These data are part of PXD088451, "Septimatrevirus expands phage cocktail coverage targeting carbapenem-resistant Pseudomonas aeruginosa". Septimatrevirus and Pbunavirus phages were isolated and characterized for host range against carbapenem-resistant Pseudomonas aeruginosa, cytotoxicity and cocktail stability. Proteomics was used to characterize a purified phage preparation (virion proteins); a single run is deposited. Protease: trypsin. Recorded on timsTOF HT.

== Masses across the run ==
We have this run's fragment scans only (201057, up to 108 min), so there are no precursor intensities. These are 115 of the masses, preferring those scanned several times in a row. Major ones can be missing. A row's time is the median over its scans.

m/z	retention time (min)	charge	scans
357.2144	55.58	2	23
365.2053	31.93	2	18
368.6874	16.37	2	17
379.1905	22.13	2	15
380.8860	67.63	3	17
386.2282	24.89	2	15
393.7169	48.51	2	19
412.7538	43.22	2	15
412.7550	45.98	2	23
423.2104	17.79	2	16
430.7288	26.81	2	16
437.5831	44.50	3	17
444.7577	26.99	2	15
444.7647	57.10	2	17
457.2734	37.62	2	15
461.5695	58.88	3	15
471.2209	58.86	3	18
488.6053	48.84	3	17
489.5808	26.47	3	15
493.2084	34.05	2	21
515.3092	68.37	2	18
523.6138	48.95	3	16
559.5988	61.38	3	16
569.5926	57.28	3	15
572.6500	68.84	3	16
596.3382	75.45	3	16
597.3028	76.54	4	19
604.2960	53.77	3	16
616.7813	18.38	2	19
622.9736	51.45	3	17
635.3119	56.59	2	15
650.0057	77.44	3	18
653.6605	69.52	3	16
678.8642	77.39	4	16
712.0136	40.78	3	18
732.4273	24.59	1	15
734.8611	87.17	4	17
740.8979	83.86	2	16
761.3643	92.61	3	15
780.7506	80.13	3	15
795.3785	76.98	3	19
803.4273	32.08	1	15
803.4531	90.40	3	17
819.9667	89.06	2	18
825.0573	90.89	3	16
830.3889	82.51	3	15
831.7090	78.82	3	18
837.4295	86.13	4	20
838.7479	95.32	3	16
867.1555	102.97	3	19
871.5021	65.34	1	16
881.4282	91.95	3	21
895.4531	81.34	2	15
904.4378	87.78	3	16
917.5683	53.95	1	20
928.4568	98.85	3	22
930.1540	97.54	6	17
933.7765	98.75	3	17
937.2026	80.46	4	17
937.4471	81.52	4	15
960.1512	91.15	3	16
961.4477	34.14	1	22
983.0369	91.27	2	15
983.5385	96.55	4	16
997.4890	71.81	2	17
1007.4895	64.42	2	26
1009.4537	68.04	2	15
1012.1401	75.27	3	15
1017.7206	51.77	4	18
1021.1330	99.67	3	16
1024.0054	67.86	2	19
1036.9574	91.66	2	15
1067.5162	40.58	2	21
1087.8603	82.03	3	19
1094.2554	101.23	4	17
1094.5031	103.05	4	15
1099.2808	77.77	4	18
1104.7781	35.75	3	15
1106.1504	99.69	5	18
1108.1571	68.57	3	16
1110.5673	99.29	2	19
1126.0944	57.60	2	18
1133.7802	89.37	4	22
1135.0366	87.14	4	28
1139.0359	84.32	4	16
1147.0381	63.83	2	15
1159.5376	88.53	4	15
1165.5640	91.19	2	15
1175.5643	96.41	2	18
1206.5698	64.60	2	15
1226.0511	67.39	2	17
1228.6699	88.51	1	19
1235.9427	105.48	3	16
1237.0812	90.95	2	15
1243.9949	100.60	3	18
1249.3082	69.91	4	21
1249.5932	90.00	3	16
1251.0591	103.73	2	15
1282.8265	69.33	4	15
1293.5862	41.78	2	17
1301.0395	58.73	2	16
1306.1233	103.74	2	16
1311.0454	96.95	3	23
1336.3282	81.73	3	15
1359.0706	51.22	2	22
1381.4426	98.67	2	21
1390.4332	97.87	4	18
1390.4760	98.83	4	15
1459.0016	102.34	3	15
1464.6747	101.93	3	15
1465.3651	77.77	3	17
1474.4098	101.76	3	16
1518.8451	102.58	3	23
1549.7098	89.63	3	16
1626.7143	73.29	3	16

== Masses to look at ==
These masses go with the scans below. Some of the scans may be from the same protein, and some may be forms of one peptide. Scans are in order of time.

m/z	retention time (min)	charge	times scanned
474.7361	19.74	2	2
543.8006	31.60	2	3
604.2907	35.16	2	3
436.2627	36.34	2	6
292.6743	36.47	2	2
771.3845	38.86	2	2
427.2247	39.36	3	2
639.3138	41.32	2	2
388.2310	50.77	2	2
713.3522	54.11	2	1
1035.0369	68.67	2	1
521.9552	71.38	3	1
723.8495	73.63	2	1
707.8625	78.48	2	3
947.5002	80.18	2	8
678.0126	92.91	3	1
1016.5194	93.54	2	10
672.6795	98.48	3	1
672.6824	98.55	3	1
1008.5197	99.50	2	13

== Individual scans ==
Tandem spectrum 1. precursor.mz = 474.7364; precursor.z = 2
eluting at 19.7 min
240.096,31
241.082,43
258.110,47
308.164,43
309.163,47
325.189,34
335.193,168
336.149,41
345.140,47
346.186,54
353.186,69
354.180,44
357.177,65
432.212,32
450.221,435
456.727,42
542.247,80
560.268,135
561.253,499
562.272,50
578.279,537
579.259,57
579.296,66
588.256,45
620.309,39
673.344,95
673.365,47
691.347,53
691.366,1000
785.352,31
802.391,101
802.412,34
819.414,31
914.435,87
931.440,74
Annotation:
335.193 → y(3)
450.221 → y(4)
578.279 → y(5)
691.366 → y(6)
346.186 → y(6)++
258.110 → b(2)
432.212 → y(4)-H2O
560.268 → y(5)-H2O
561.253 → y(5)-NH3
802.391 → y(7)-NH3
240.096 → b(2)-H2O
241.082 → b(2)-NH3
353.186 → b(3)-H2O
345.140 → int(QDT)
357.177 → int(IQD)
Matches:
#1 EQIQDTSK 99%

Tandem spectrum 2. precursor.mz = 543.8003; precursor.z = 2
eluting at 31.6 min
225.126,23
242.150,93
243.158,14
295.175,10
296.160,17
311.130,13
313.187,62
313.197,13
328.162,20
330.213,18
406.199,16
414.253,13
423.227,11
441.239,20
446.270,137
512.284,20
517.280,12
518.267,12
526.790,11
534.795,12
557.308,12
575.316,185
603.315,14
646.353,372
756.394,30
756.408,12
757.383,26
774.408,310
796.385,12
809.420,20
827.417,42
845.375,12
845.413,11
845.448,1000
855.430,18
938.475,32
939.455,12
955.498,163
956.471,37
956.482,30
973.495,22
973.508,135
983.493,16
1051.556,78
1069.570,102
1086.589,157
Annotation:
446.270 → y(4)
575.316 → y(5)
646.353 → y(6)
774.408 → y(7)
845.448 → y(8)
423.227 → y(8)++
973.508 → y(9)
242.150 → b(2)
313.187 → b(3)
441.239 → b(4)
512.284 → b(5)
557.308 → y(5)-H2O
756.394 → y(7)-H2O
757.383 → y(7)-NH3
955.498 → y(9)-H2O
956.482 → y(9)-NH3
225.126 → b(2)-NH3
295.175 → b(3)-H2O
296.160 → b(3)-NH3
796.385 → b(8)-NH3
534.795 → precursor-H2O++
1086.589 → precursor
328.162 → int(QAQ)
Matches:
#1 LQAQAETAVR 99%

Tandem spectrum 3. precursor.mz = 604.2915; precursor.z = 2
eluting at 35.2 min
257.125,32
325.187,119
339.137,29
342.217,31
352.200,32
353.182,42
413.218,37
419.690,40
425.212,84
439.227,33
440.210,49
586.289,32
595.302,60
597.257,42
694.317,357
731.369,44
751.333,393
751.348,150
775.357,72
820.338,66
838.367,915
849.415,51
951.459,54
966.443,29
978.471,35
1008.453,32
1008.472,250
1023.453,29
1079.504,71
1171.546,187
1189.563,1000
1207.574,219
Annotation:
425.212 → y(3)
597.257 → y(5)
694.317 → y(6)
751.333 → y(7)
838.367 → y(8)
419.690 → y(8)++
951.459 → y(9)
1008.472 → y(10)
1079.504 → y(11)
257.125 → b(3)
352.200 → b(4)-H2O
353.182 → b(4)-NH3
439.227 → b(5)-H2O
440.210 → b(5)-NH3
1207.574 → precursor
Matches:
#1 QAGISGPGDYSR 99%

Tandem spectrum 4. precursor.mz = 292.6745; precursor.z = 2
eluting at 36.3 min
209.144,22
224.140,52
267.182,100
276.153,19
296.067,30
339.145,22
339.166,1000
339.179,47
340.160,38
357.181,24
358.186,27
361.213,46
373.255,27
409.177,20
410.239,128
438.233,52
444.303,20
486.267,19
Annotation: nothing assigned
Matches: no reliable match

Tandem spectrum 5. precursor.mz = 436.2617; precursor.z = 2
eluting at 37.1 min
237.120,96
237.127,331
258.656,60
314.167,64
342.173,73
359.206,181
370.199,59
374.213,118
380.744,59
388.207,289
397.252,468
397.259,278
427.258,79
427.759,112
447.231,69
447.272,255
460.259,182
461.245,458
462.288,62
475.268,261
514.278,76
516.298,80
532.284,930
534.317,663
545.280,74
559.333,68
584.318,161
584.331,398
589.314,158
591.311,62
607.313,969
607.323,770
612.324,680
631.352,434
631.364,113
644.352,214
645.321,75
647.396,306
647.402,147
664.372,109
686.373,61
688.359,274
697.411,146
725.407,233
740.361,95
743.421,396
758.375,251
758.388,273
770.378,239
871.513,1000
Annotation:
397.259 → y(3)
534.317 → y(4)
647.396 → y(5)
380.744 → y(6)++
475.268 → b(4)
612.324 → b(5)
725.407 → b(6)
447.272 → a(4)
584.331 → a(5)
697.411 → a(6)
427.258 → precursor-H2O++
871.513 → precursor
Matches:
#1 Q(-17.03)IIHHLK 90%

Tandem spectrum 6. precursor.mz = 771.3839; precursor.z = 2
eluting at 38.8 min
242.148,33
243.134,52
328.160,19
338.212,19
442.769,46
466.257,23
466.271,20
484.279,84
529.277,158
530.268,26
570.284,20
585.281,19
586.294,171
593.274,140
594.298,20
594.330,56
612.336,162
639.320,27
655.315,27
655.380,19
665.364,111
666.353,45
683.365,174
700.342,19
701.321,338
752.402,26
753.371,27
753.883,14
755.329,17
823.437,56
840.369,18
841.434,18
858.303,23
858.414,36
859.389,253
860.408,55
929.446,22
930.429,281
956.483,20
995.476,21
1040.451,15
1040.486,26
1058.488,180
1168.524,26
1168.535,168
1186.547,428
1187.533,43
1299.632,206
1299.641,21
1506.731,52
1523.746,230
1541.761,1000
Annotation:
529.277 → y(4)
586.294 → y(5)
701.321 → y(6)
859.389 → y(8)
930.429 → y(9)
1058.488 → y(10)
1186.547 → y(11)
1299.632 → y(12)
243.134 → b(2)
484.279 → b(4)
612.336 → b(5)
683.365 → b(6)
841.434 → b(8)
755.329 → y(7)-NH3
1040.486 → y(10)-H2O
1168.535 → y(11)-H2O
338.212 → b(3)-H2O
466.271 → b(4)-H2O
594.330 → b(5)-H2O
665.364 → b(6)-H2O
666.353 → b(6)-NH3
752.402 → b(7)-H2O
753.371 → b(7)-NH3
823.437 → b(8)-H2O
995.476 → b(10)-H2O
655.380 → a(6)
1541.761 → precursor
328.160 → int(QQA)
Matches:
#1 ELIQQASAN(+0.98)GPEQR 99%

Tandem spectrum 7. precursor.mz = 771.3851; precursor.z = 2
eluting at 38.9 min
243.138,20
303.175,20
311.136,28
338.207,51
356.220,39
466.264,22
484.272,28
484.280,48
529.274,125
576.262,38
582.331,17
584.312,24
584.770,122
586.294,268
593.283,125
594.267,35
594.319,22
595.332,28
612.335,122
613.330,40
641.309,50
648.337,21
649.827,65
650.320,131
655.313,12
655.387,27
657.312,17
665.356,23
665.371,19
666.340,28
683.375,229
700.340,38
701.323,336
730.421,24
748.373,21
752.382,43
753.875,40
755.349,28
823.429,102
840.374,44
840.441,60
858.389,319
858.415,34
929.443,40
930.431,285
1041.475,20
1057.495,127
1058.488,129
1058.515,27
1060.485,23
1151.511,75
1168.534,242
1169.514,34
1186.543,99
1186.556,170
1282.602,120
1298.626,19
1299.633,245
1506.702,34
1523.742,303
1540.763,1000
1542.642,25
The same precursor as scan 6 and at about the same time. The peaks in common include scan 6's b(6), y(4), y(5), y(6), y(9), y(10), y(11) and y(12).
Annotation:
303.175 → y(2)
529.274 → y(4)
586.294 → y(5)
701.323 → y(6)
930.431 → y(9)
1058.488 → y(10)
1186.543 → y(11)
1299.633 → y(12)
650.320 → y(12)++
243.138 → b(2)
356.220 → b(3)
484.280 → b(4)
612.335 → b(5)
683.375 → b(6)
1041.475 → y(10)-NH3
1168.534 → y(11)-H2O
1169.514 → y(11)-NH3
584.770 → y(11)-H2O++
1282.602 → y(12)-NH3
641.309 → y(12)-H2O++
338.207 → b(3)-H2O
466.264 → b(4)-H2O
594.319 → b(5)-H2O
665.356 → b(6)-H2O
666.340 → b(6)-NH3
823.429 → b(8)-H2O
Matches:
#1 ELIQQASAN(+0.98)GPEQR 99%

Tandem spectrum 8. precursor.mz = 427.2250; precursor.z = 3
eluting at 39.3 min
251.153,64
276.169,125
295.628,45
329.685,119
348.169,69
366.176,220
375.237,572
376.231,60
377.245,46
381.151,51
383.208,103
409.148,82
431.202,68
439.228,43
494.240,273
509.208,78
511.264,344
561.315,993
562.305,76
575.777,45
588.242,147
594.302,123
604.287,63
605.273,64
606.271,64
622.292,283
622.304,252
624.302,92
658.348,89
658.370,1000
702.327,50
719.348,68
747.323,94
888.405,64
Annotation:
276.169 → y(2)
375.237 → y(3)
561.315 → y(4)
658.370 → y(5)
329.685 → y(5)++
251.153 → b(2)
366.176 → b(3)
494.240 → b(4)
622.292 → b(5)
719.348 → b(6)
348.169 → b(3)-H2O
604.287 → b(5)-H2O
605.273 → b(5)-NH3
702.327 → b(6)-NH3
888.405 → b(7)-NH3
594.302 → a(5)
381.151 → int(HDQ)
383.208 → int(PWV)
509.208 → int(HDQQ)
511.264 → int(QPWV)
Matches:
#1 IHDQQPWVTR 99%

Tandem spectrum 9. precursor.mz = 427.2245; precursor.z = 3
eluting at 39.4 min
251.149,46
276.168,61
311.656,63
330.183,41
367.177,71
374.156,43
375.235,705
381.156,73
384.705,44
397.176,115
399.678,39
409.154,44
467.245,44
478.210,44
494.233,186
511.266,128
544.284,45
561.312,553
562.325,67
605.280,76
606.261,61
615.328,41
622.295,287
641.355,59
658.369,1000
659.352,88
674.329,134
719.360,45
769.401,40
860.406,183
The same precursor as scan 8 and at about the same time. Recurring here: scan 8's b(2), b(4), b(5), b(6), y(2), y(3), y(4) and y(5).
Annotation:
276.168 → y(2)
375.235 → y(3)
561.312 → y(4)
658.369 → y(5)
251.149 → b(2)
494.233 → b(4)
622.295 → b(5)
311.656 → b(5)++
719.360 → b(6)
544.284 → y(4)-NH3
769.401 → y(6)-NH3
384.705 → y(6)-H2O++
511.266 → int(QPWV)
Matches:
#1 IHDQQPWVTR 99%

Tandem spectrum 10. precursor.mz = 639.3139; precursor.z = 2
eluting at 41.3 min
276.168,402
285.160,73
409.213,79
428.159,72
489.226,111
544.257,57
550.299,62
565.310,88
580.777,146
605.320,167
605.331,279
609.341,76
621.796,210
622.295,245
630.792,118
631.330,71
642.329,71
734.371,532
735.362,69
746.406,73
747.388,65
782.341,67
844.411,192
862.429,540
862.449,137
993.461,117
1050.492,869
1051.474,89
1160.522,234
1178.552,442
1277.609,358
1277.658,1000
Annotation:
276.168 → y(2)
605.331 → y(5)
734.371 → y(6)
862.429 → y(7)
1050.492 → y(9)
1178.552 → y(10)
285.160 → b(3)
544.257 → b(5)
580.777 → y(10)-H2O++
Matches:
#1 VQGMQETLDTR 99%

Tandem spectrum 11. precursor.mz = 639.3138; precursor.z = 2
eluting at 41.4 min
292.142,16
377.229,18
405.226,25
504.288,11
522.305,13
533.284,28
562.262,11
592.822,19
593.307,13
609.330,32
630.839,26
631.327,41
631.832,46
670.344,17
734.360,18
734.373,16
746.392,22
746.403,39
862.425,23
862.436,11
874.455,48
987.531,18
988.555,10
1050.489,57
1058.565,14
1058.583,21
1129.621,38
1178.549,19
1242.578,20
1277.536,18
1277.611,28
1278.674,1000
The same precursor as scan 10 and at about the same time. The peaks in common include scan 10's y(6), y(7), y(9) and y(10).
Annotation:
734.373 → y(6)
862.425 → y(7)
1050.489 → y(9)
1178.549 → y(10)
1277.611 → precursor
Matches:
#1 VQGMQETLDTR 90%

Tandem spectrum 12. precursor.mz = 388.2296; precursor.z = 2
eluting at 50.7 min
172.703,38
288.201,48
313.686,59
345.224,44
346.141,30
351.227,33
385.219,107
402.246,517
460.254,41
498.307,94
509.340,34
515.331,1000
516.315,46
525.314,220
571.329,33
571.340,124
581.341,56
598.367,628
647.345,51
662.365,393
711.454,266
Annotation:
288.201 → y(2)
345.224 → y(3)
402.246 → y(4)
515.331 → y(5)
662.365 → y(6)
385.219 → y(4)-NH3
498.307 → y(5)-NH3
598.367 → y(6)-CH4SO
Matches:
#1 LM(+15.99)LGGLR 95%

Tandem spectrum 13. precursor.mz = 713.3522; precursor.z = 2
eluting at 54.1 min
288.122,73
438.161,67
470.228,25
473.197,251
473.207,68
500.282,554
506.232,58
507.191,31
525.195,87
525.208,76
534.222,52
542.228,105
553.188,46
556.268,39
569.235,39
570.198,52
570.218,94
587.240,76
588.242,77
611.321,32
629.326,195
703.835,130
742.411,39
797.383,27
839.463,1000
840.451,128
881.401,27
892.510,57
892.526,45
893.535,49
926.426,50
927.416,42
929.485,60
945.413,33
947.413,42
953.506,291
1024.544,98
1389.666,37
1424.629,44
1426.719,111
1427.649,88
Annotation:
500.282 → y(4)
629.326 → y(5)
742.411 → y(6)
839.463 → y(7)
953.506 → y(8)
1024.544 → y(9)
288.122 → b(3)
473.197 → b(5)
587.240 → b(6)
797.383 → b(8)
926.426 → b(9)
611.321 → y(5)-H2O
569.235 → b(6)-H2O
570.218 → b(6)-NH3
Matches:
#1 SEANANPLEPLDR 99%

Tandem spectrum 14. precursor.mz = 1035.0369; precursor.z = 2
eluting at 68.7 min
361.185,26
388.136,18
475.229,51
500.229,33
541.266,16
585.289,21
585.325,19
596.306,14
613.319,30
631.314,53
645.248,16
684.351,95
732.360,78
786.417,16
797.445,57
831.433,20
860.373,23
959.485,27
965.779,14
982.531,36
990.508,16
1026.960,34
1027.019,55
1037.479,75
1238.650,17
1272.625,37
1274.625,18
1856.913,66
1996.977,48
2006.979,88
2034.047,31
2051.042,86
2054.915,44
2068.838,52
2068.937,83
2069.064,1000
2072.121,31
Annotation:
361.185 → y(3)
475.229 → y(4)
631.314 → y(6)
732.360 → y(7)
831.433 → y(8)
959.485 → y(9)
1272.625 → y(12)
1856.913 → y(18)
500.229 → b(5)
613.319 → b(6)
684.351 → b(7)
797.445 → b(8)
982.531 → b(10)
1238.650 → b(12)
585.325 → a(6)
2069.064 → precursor
Matches:
#1 VLGDDLALNAQQVTGVNADR 99%

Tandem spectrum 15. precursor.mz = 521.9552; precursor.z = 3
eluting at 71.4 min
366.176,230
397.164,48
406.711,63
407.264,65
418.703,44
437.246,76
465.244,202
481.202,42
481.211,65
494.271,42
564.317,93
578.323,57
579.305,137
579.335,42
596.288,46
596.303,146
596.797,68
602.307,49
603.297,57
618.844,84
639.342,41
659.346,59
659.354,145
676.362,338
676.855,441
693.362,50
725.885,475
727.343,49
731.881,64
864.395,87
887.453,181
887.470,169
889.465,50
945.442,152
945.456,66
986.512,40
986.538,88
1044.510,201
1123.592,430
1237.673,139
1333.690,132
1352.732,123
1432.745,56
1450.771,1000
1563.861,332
Annotation:
407.264 → y(3)
659.354 → y(5)
887.470 → y(7)
986.538 → y(8)
1123.592 → y(9)
618.844 → y(10)++
676.362 → y(11)++
1450.771 → y(12)
725.885 → y(12)++
578.323 → b(5)
579.305 → b(10)++
1333.690 → y(11)-H2O
1432.745 → y(12)-H2O
1563.861 → precursor
366.176 → int(DLH)
465.244 → int(VDLH)
Matches:
#1 IVDLHVIDHDFLK 99%

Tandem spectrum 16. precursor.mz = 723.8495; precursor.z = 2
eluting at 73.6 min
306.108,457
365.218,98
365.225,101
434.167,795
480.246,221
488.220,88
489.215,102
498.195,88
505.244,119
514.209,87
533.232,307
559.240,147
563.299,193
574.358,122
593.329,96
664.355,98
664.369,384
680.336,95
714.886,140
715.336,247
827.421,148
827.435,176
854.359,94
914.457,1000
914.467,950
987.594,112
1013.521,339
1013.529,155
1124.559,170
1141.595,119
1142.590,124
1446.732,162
Annotation:
365.218 → y(3)
480.246 → y(4)
593.329 → y(5)
664.369 → y(6)
827.435 → y(7)
914.457 → y(8)
1013.529 → y(9)
1141.595 → y(10)
680.336 → y(11)++
306.108 → b(2)
434.167 → b(3)
533.232 → b(4)
854.359 → b(7)
1124.559 → y(10)-NH3
505.244 → a(4)
715.336 → precursor-NH3++
1142.590 → y(10) 13C
Matches:
#1 SW(+31.99)QVSYALDFAK 90%

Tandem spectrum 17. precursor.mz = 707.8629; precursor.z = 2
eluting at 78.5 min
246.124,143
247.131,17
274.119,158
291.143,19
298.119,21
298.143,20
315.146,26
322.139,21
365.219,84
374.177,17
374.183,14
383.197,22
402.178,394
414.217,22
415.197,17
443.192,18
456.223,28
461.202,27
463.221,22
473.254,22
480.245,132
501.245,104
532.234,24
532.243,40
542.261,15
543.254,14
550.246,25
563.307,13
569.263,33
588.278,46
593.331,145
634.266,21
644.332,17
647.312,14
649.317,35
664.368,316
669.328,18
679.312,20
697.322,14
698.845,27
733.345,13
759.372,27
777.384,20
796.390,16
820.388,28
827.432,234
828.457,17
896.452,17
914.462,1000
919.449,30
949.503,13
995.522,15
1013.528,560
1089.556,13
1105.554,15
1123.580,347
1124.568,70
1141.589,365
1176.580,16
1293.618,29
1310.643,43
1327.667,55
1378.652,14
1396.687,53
Relative to scan 16, the neutral mass is about 31.97 Da lighter. Recurring here: that scan's y(3), y(4), y(5), y(6), y(7), y(8), y(9) and y(10).
Annotation:
365.219 → y(3)
480.245 → y(4)
593.331 → y(5)
664.368 → y(6)
827.432 → y(7)
414.217 → y(7)++
914.462 → y(8)
1013.528 → y(9)
1141.589 → y(10)
1327.667 → y(11)
274.119 → b(2)
402.178 → b(3)
501.245 → b(4)
588.278 → b(5)
463.221 → y(4)-NH3
896.452 → y(8)-H2O
995.522 → y(9)-H2O
1123.580 → y(10)-H2O
1124.568 → y(10)-NH3
1310.643 → y(11)-NH3
246.124 → a(2)
374.183 → a(3)
473.254 → a(4)
698.845 → precursor-H2O++
315.146 → int(WQ)
322.139 → int(SYA)
Matches:
#1 SWQVSYALDFAK 90%

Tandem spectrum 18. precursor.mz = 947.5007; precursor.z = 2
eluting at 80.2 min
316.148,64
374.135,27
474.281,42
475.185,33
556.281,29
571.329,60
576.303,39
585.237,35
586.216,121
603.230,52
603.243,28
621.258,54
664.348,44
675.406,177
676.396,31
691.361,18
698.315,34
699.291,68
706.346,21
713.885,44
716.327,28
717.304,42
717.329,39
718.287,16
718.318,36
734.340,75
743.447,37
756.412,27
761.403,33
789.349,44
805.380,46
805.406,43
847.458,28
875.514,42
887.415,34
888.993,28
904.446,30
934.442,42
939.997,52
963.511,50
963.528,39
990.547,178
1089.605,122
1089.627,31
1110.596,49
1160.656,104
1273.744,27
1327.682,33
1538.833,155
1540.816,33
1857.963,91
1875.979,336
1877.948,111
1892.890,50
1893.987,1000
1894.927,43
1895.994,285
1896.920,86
Annotation:
675.406 → y(6)
875.514 → y(8)
990.547 → y(9)
1089.605 → y(10)
1160.656 → y(11)
1273.744 → y(12)
621.258 → b(5)
734.340 → b(6)
805.380 → b(7)
904.446 → b(8)
374.135 → b(3)-NH3
603.243 → b(5)-H2O
716.327 → b(6)-H2O
717.304 → b(6)-NH3
887.415 → b(8)-NH3
706.346 → a(6)
1893.987 → precursor
Matches:
#1 QFDETLAVDTVSLTINK 90%

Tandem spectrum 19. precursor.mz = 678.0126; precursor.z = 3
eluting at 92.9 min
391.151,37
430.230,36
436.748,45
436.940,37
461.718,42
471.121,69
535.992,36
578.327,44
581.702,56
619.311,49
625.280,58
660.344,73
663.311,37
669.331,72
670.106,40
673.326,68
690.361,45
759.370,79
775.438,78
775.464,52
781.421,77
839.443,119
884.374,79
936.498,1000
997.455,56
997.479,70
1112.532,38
Annotation:
669.331 → y(5)
839.443 → y(7)
936.498 → y(8)
619.311 → b(5)
997.455 → b(9)
673.326 → b(6)-NH3
759.370 → b(7)-H2O
Matches:
#1 YDLNLASYGVPGLTFM(+15.99)VR 90%

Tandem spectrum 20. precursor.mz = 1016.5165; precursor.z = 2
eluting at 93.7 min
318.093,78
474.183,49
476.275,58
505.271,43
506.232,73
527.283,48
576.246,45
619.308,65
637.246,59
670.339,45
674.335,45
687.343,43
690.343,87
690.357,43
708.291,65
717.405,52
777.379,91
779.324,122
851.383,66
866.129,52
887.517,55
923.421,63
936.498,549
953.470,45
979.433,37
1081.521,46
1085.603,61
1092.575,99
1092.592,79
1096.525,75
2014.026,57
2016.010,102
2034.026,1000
Annotation:
936.498 → y(8)
1092.592 → y(10)
506.232 → b(4)
619.308 → b(5)
690.343 → b(6)
777.379 → b(7)
1096.525 → b(10)
923.421 → b(8)-NH3
979.433 → b(9)-H2O
Matches:
#1 YDLNLASYGVPGLTFM(+15.99)VR 90%

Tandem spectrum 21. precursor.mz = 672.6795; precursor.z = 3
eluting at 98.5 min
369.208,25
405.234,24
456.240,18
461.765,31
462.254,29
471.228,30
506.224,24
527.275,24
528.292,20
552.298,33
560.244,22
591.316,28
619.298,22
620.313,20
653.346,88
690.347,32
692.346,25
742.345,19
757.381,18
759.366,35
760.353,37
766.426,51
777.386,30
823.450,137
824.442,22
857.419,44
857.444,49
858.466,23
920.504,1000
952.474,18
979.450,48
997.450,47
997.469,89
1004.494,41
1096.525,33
Relative to scan 19, this peptide measures about 16.00 Da lighter. Shared peaks include that scan's b(5) and b(9). Moved by the same mass: that scan's y(5) to 653.346, y(7) to 823.450, y(8) to 920.504.
Annotation:
405.234 → y(3)
552.298 → y(4)
653.346 → y(5)
766.426 → y(6)
823.450 → y(7)
920.504 → y(8)
506.224 → b(4)
619.298 → b(5)
690.347 → b(6)
777.386 → b(7)
997.469 → b(9)
1096.525 → b(10)
759.366 → b(7)-H2O
760.353 → b(7)-NH3
979.450 → b(9)-H2O
591.316 → a(5)
Matches:
#1 YDLNLASYGVPGLTFMVR 99%

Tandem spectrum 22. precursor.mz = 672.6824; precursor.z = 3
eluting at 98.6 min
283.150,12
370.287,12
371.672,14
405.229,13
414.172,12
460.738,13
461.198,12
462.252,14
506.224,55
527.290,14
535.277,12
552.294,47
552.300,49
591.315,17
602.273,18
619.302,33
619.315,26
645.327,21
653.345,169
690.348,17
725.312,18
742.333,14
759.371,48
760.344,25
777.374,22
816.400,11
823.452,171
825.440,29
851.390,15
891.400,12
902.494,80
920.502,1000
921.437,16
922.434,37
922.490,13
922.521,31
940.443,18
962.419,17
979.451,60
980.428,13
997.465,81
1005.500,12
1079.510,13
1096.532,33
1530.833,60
Same precursor as scan 21 and at about the same time. Shared peaks include that scan's b(7), b(9), b(10), y(3), y(4), y(5), y(7) and y(8).
Annotation:
405.229 → y(3)
552.294 → y(4)
653.345 → y(5)
823.452 → y(7)
920.502 → y(8)
506.224 → b(4)
619.315 → b(5)
690.348 → b(6)
777.374 → b(7)
940.443 → b(8)
997.465 → b(9)
1096.532 → b(10)
535.277 → y(4)-NH3
902.494 → y(8)-H2O
759.371 → b(7)-H2O
760.344 → b(7)-NH3
922.434 → b(8)-H2O
979.451 → b(9)-H2O
980.428 → b(9)-NH3
1079.510 → b(10)-NH3
591.315 → a(5)
Matches:
#1 YDLNLASYGVPGLTFMVR 99%

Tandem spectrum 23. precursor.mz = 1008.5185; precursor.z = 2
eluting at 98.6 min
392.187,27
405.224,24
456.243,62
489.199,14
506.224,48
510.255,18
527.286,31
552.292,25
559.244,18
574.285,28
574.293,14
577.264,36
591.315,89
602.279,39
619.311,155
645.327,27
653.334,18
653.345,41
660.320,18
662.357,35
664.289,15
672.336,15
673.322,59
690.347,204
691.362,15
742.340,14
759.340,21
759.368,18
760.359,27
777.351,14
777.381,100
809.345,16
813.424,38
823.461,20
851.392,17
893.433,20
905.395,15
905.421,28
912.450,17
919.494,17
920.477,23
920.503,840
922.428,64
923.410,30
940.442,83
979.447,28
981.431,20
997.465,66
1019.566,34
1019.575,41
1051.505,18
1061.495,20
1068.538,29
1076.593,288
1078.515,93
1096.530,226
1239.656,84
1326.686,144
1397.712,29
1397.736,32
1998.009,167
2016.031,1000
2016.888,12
The same neutral mass as scan 22, at another charge and at about the same time. The peaks in common include scan 22's b(7), b(8), b(9), b(10), y(3), y(4), y(5) and y(8).
Annotation:
405.224 → y(3)
552.292 → y(4)
653.345 → y(5)
920.503 → y(8)
1019.566 → y(9)
1076.593 → y(10)
1239.656 → y(11)
1326.686 → y(12)
1397.736 → y(13)
392.187 → b(3)
506.224 → b(4)
619.311 → b(5)
690.347 → b(6)
777.381 → b(7)
940.442 → b(8)
997.465 → b(9)
1096.530 → b(10)
489.199 → b(4)-NH3
602.279 → b(5)-NH3
672.336 → b(6)-H2O
673.322 → b(6)-NH3
759.368 → b(7)-H2O
760.359 → b(7)-NH3
922.428 → b(8)-H2O
923.410 → b(8)-NH3
979.447 → b(9)-H2O
1078.515 → b(10)-H2O
591.315 → a(5)
912.450 → a(8)
1068.538 → a(10)
2016.031 → precursor
456.243 → int(DLNL)
Matches:
#1 YDLNLASYGVPGLTFMVR 99%

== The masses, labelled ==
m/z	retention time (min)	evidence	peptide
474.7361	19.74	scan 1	EQIQDTSK
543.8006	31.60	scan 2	LQAQAETAVR
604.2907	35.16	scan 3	QAGISGPGDYSR
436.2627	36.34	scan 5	Q(-17.03)IIHHLK
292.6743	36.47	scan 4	no label
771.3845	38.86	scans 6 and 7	ELIQQASAN(+0.98)GPEQR
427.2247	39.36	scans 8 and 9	IHDQQPWVTR
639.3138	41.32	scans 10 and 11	VQGMQETLDTR
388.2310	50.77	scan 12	LM(+15.99)LGGLR
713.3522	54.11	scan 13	SEANANPLEPLDR
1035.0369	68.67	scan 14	VLGDDLALNAQQVTGVNADR
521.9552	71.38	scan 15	IVDLHVIDHDFLK
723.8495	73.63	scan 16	SW(+31.99)QVSYALDFAK
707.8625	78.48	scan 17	SWQVSYALDFAK
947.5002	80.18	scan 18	QFDETLAVDTVSLTINK
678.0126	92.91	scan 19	YDLNLASYGVPGLTFM(+15.99)VR
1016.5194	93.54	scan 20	YDLNLASYGVPGLTFM(+15.99)VR
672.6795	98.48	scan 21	YDLNLASYGVPGLTFMVR
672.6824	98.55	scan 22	YDLNLASYGVPGLTFMVR
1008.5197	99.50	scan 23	YDLNLASYGVPGLTFMVR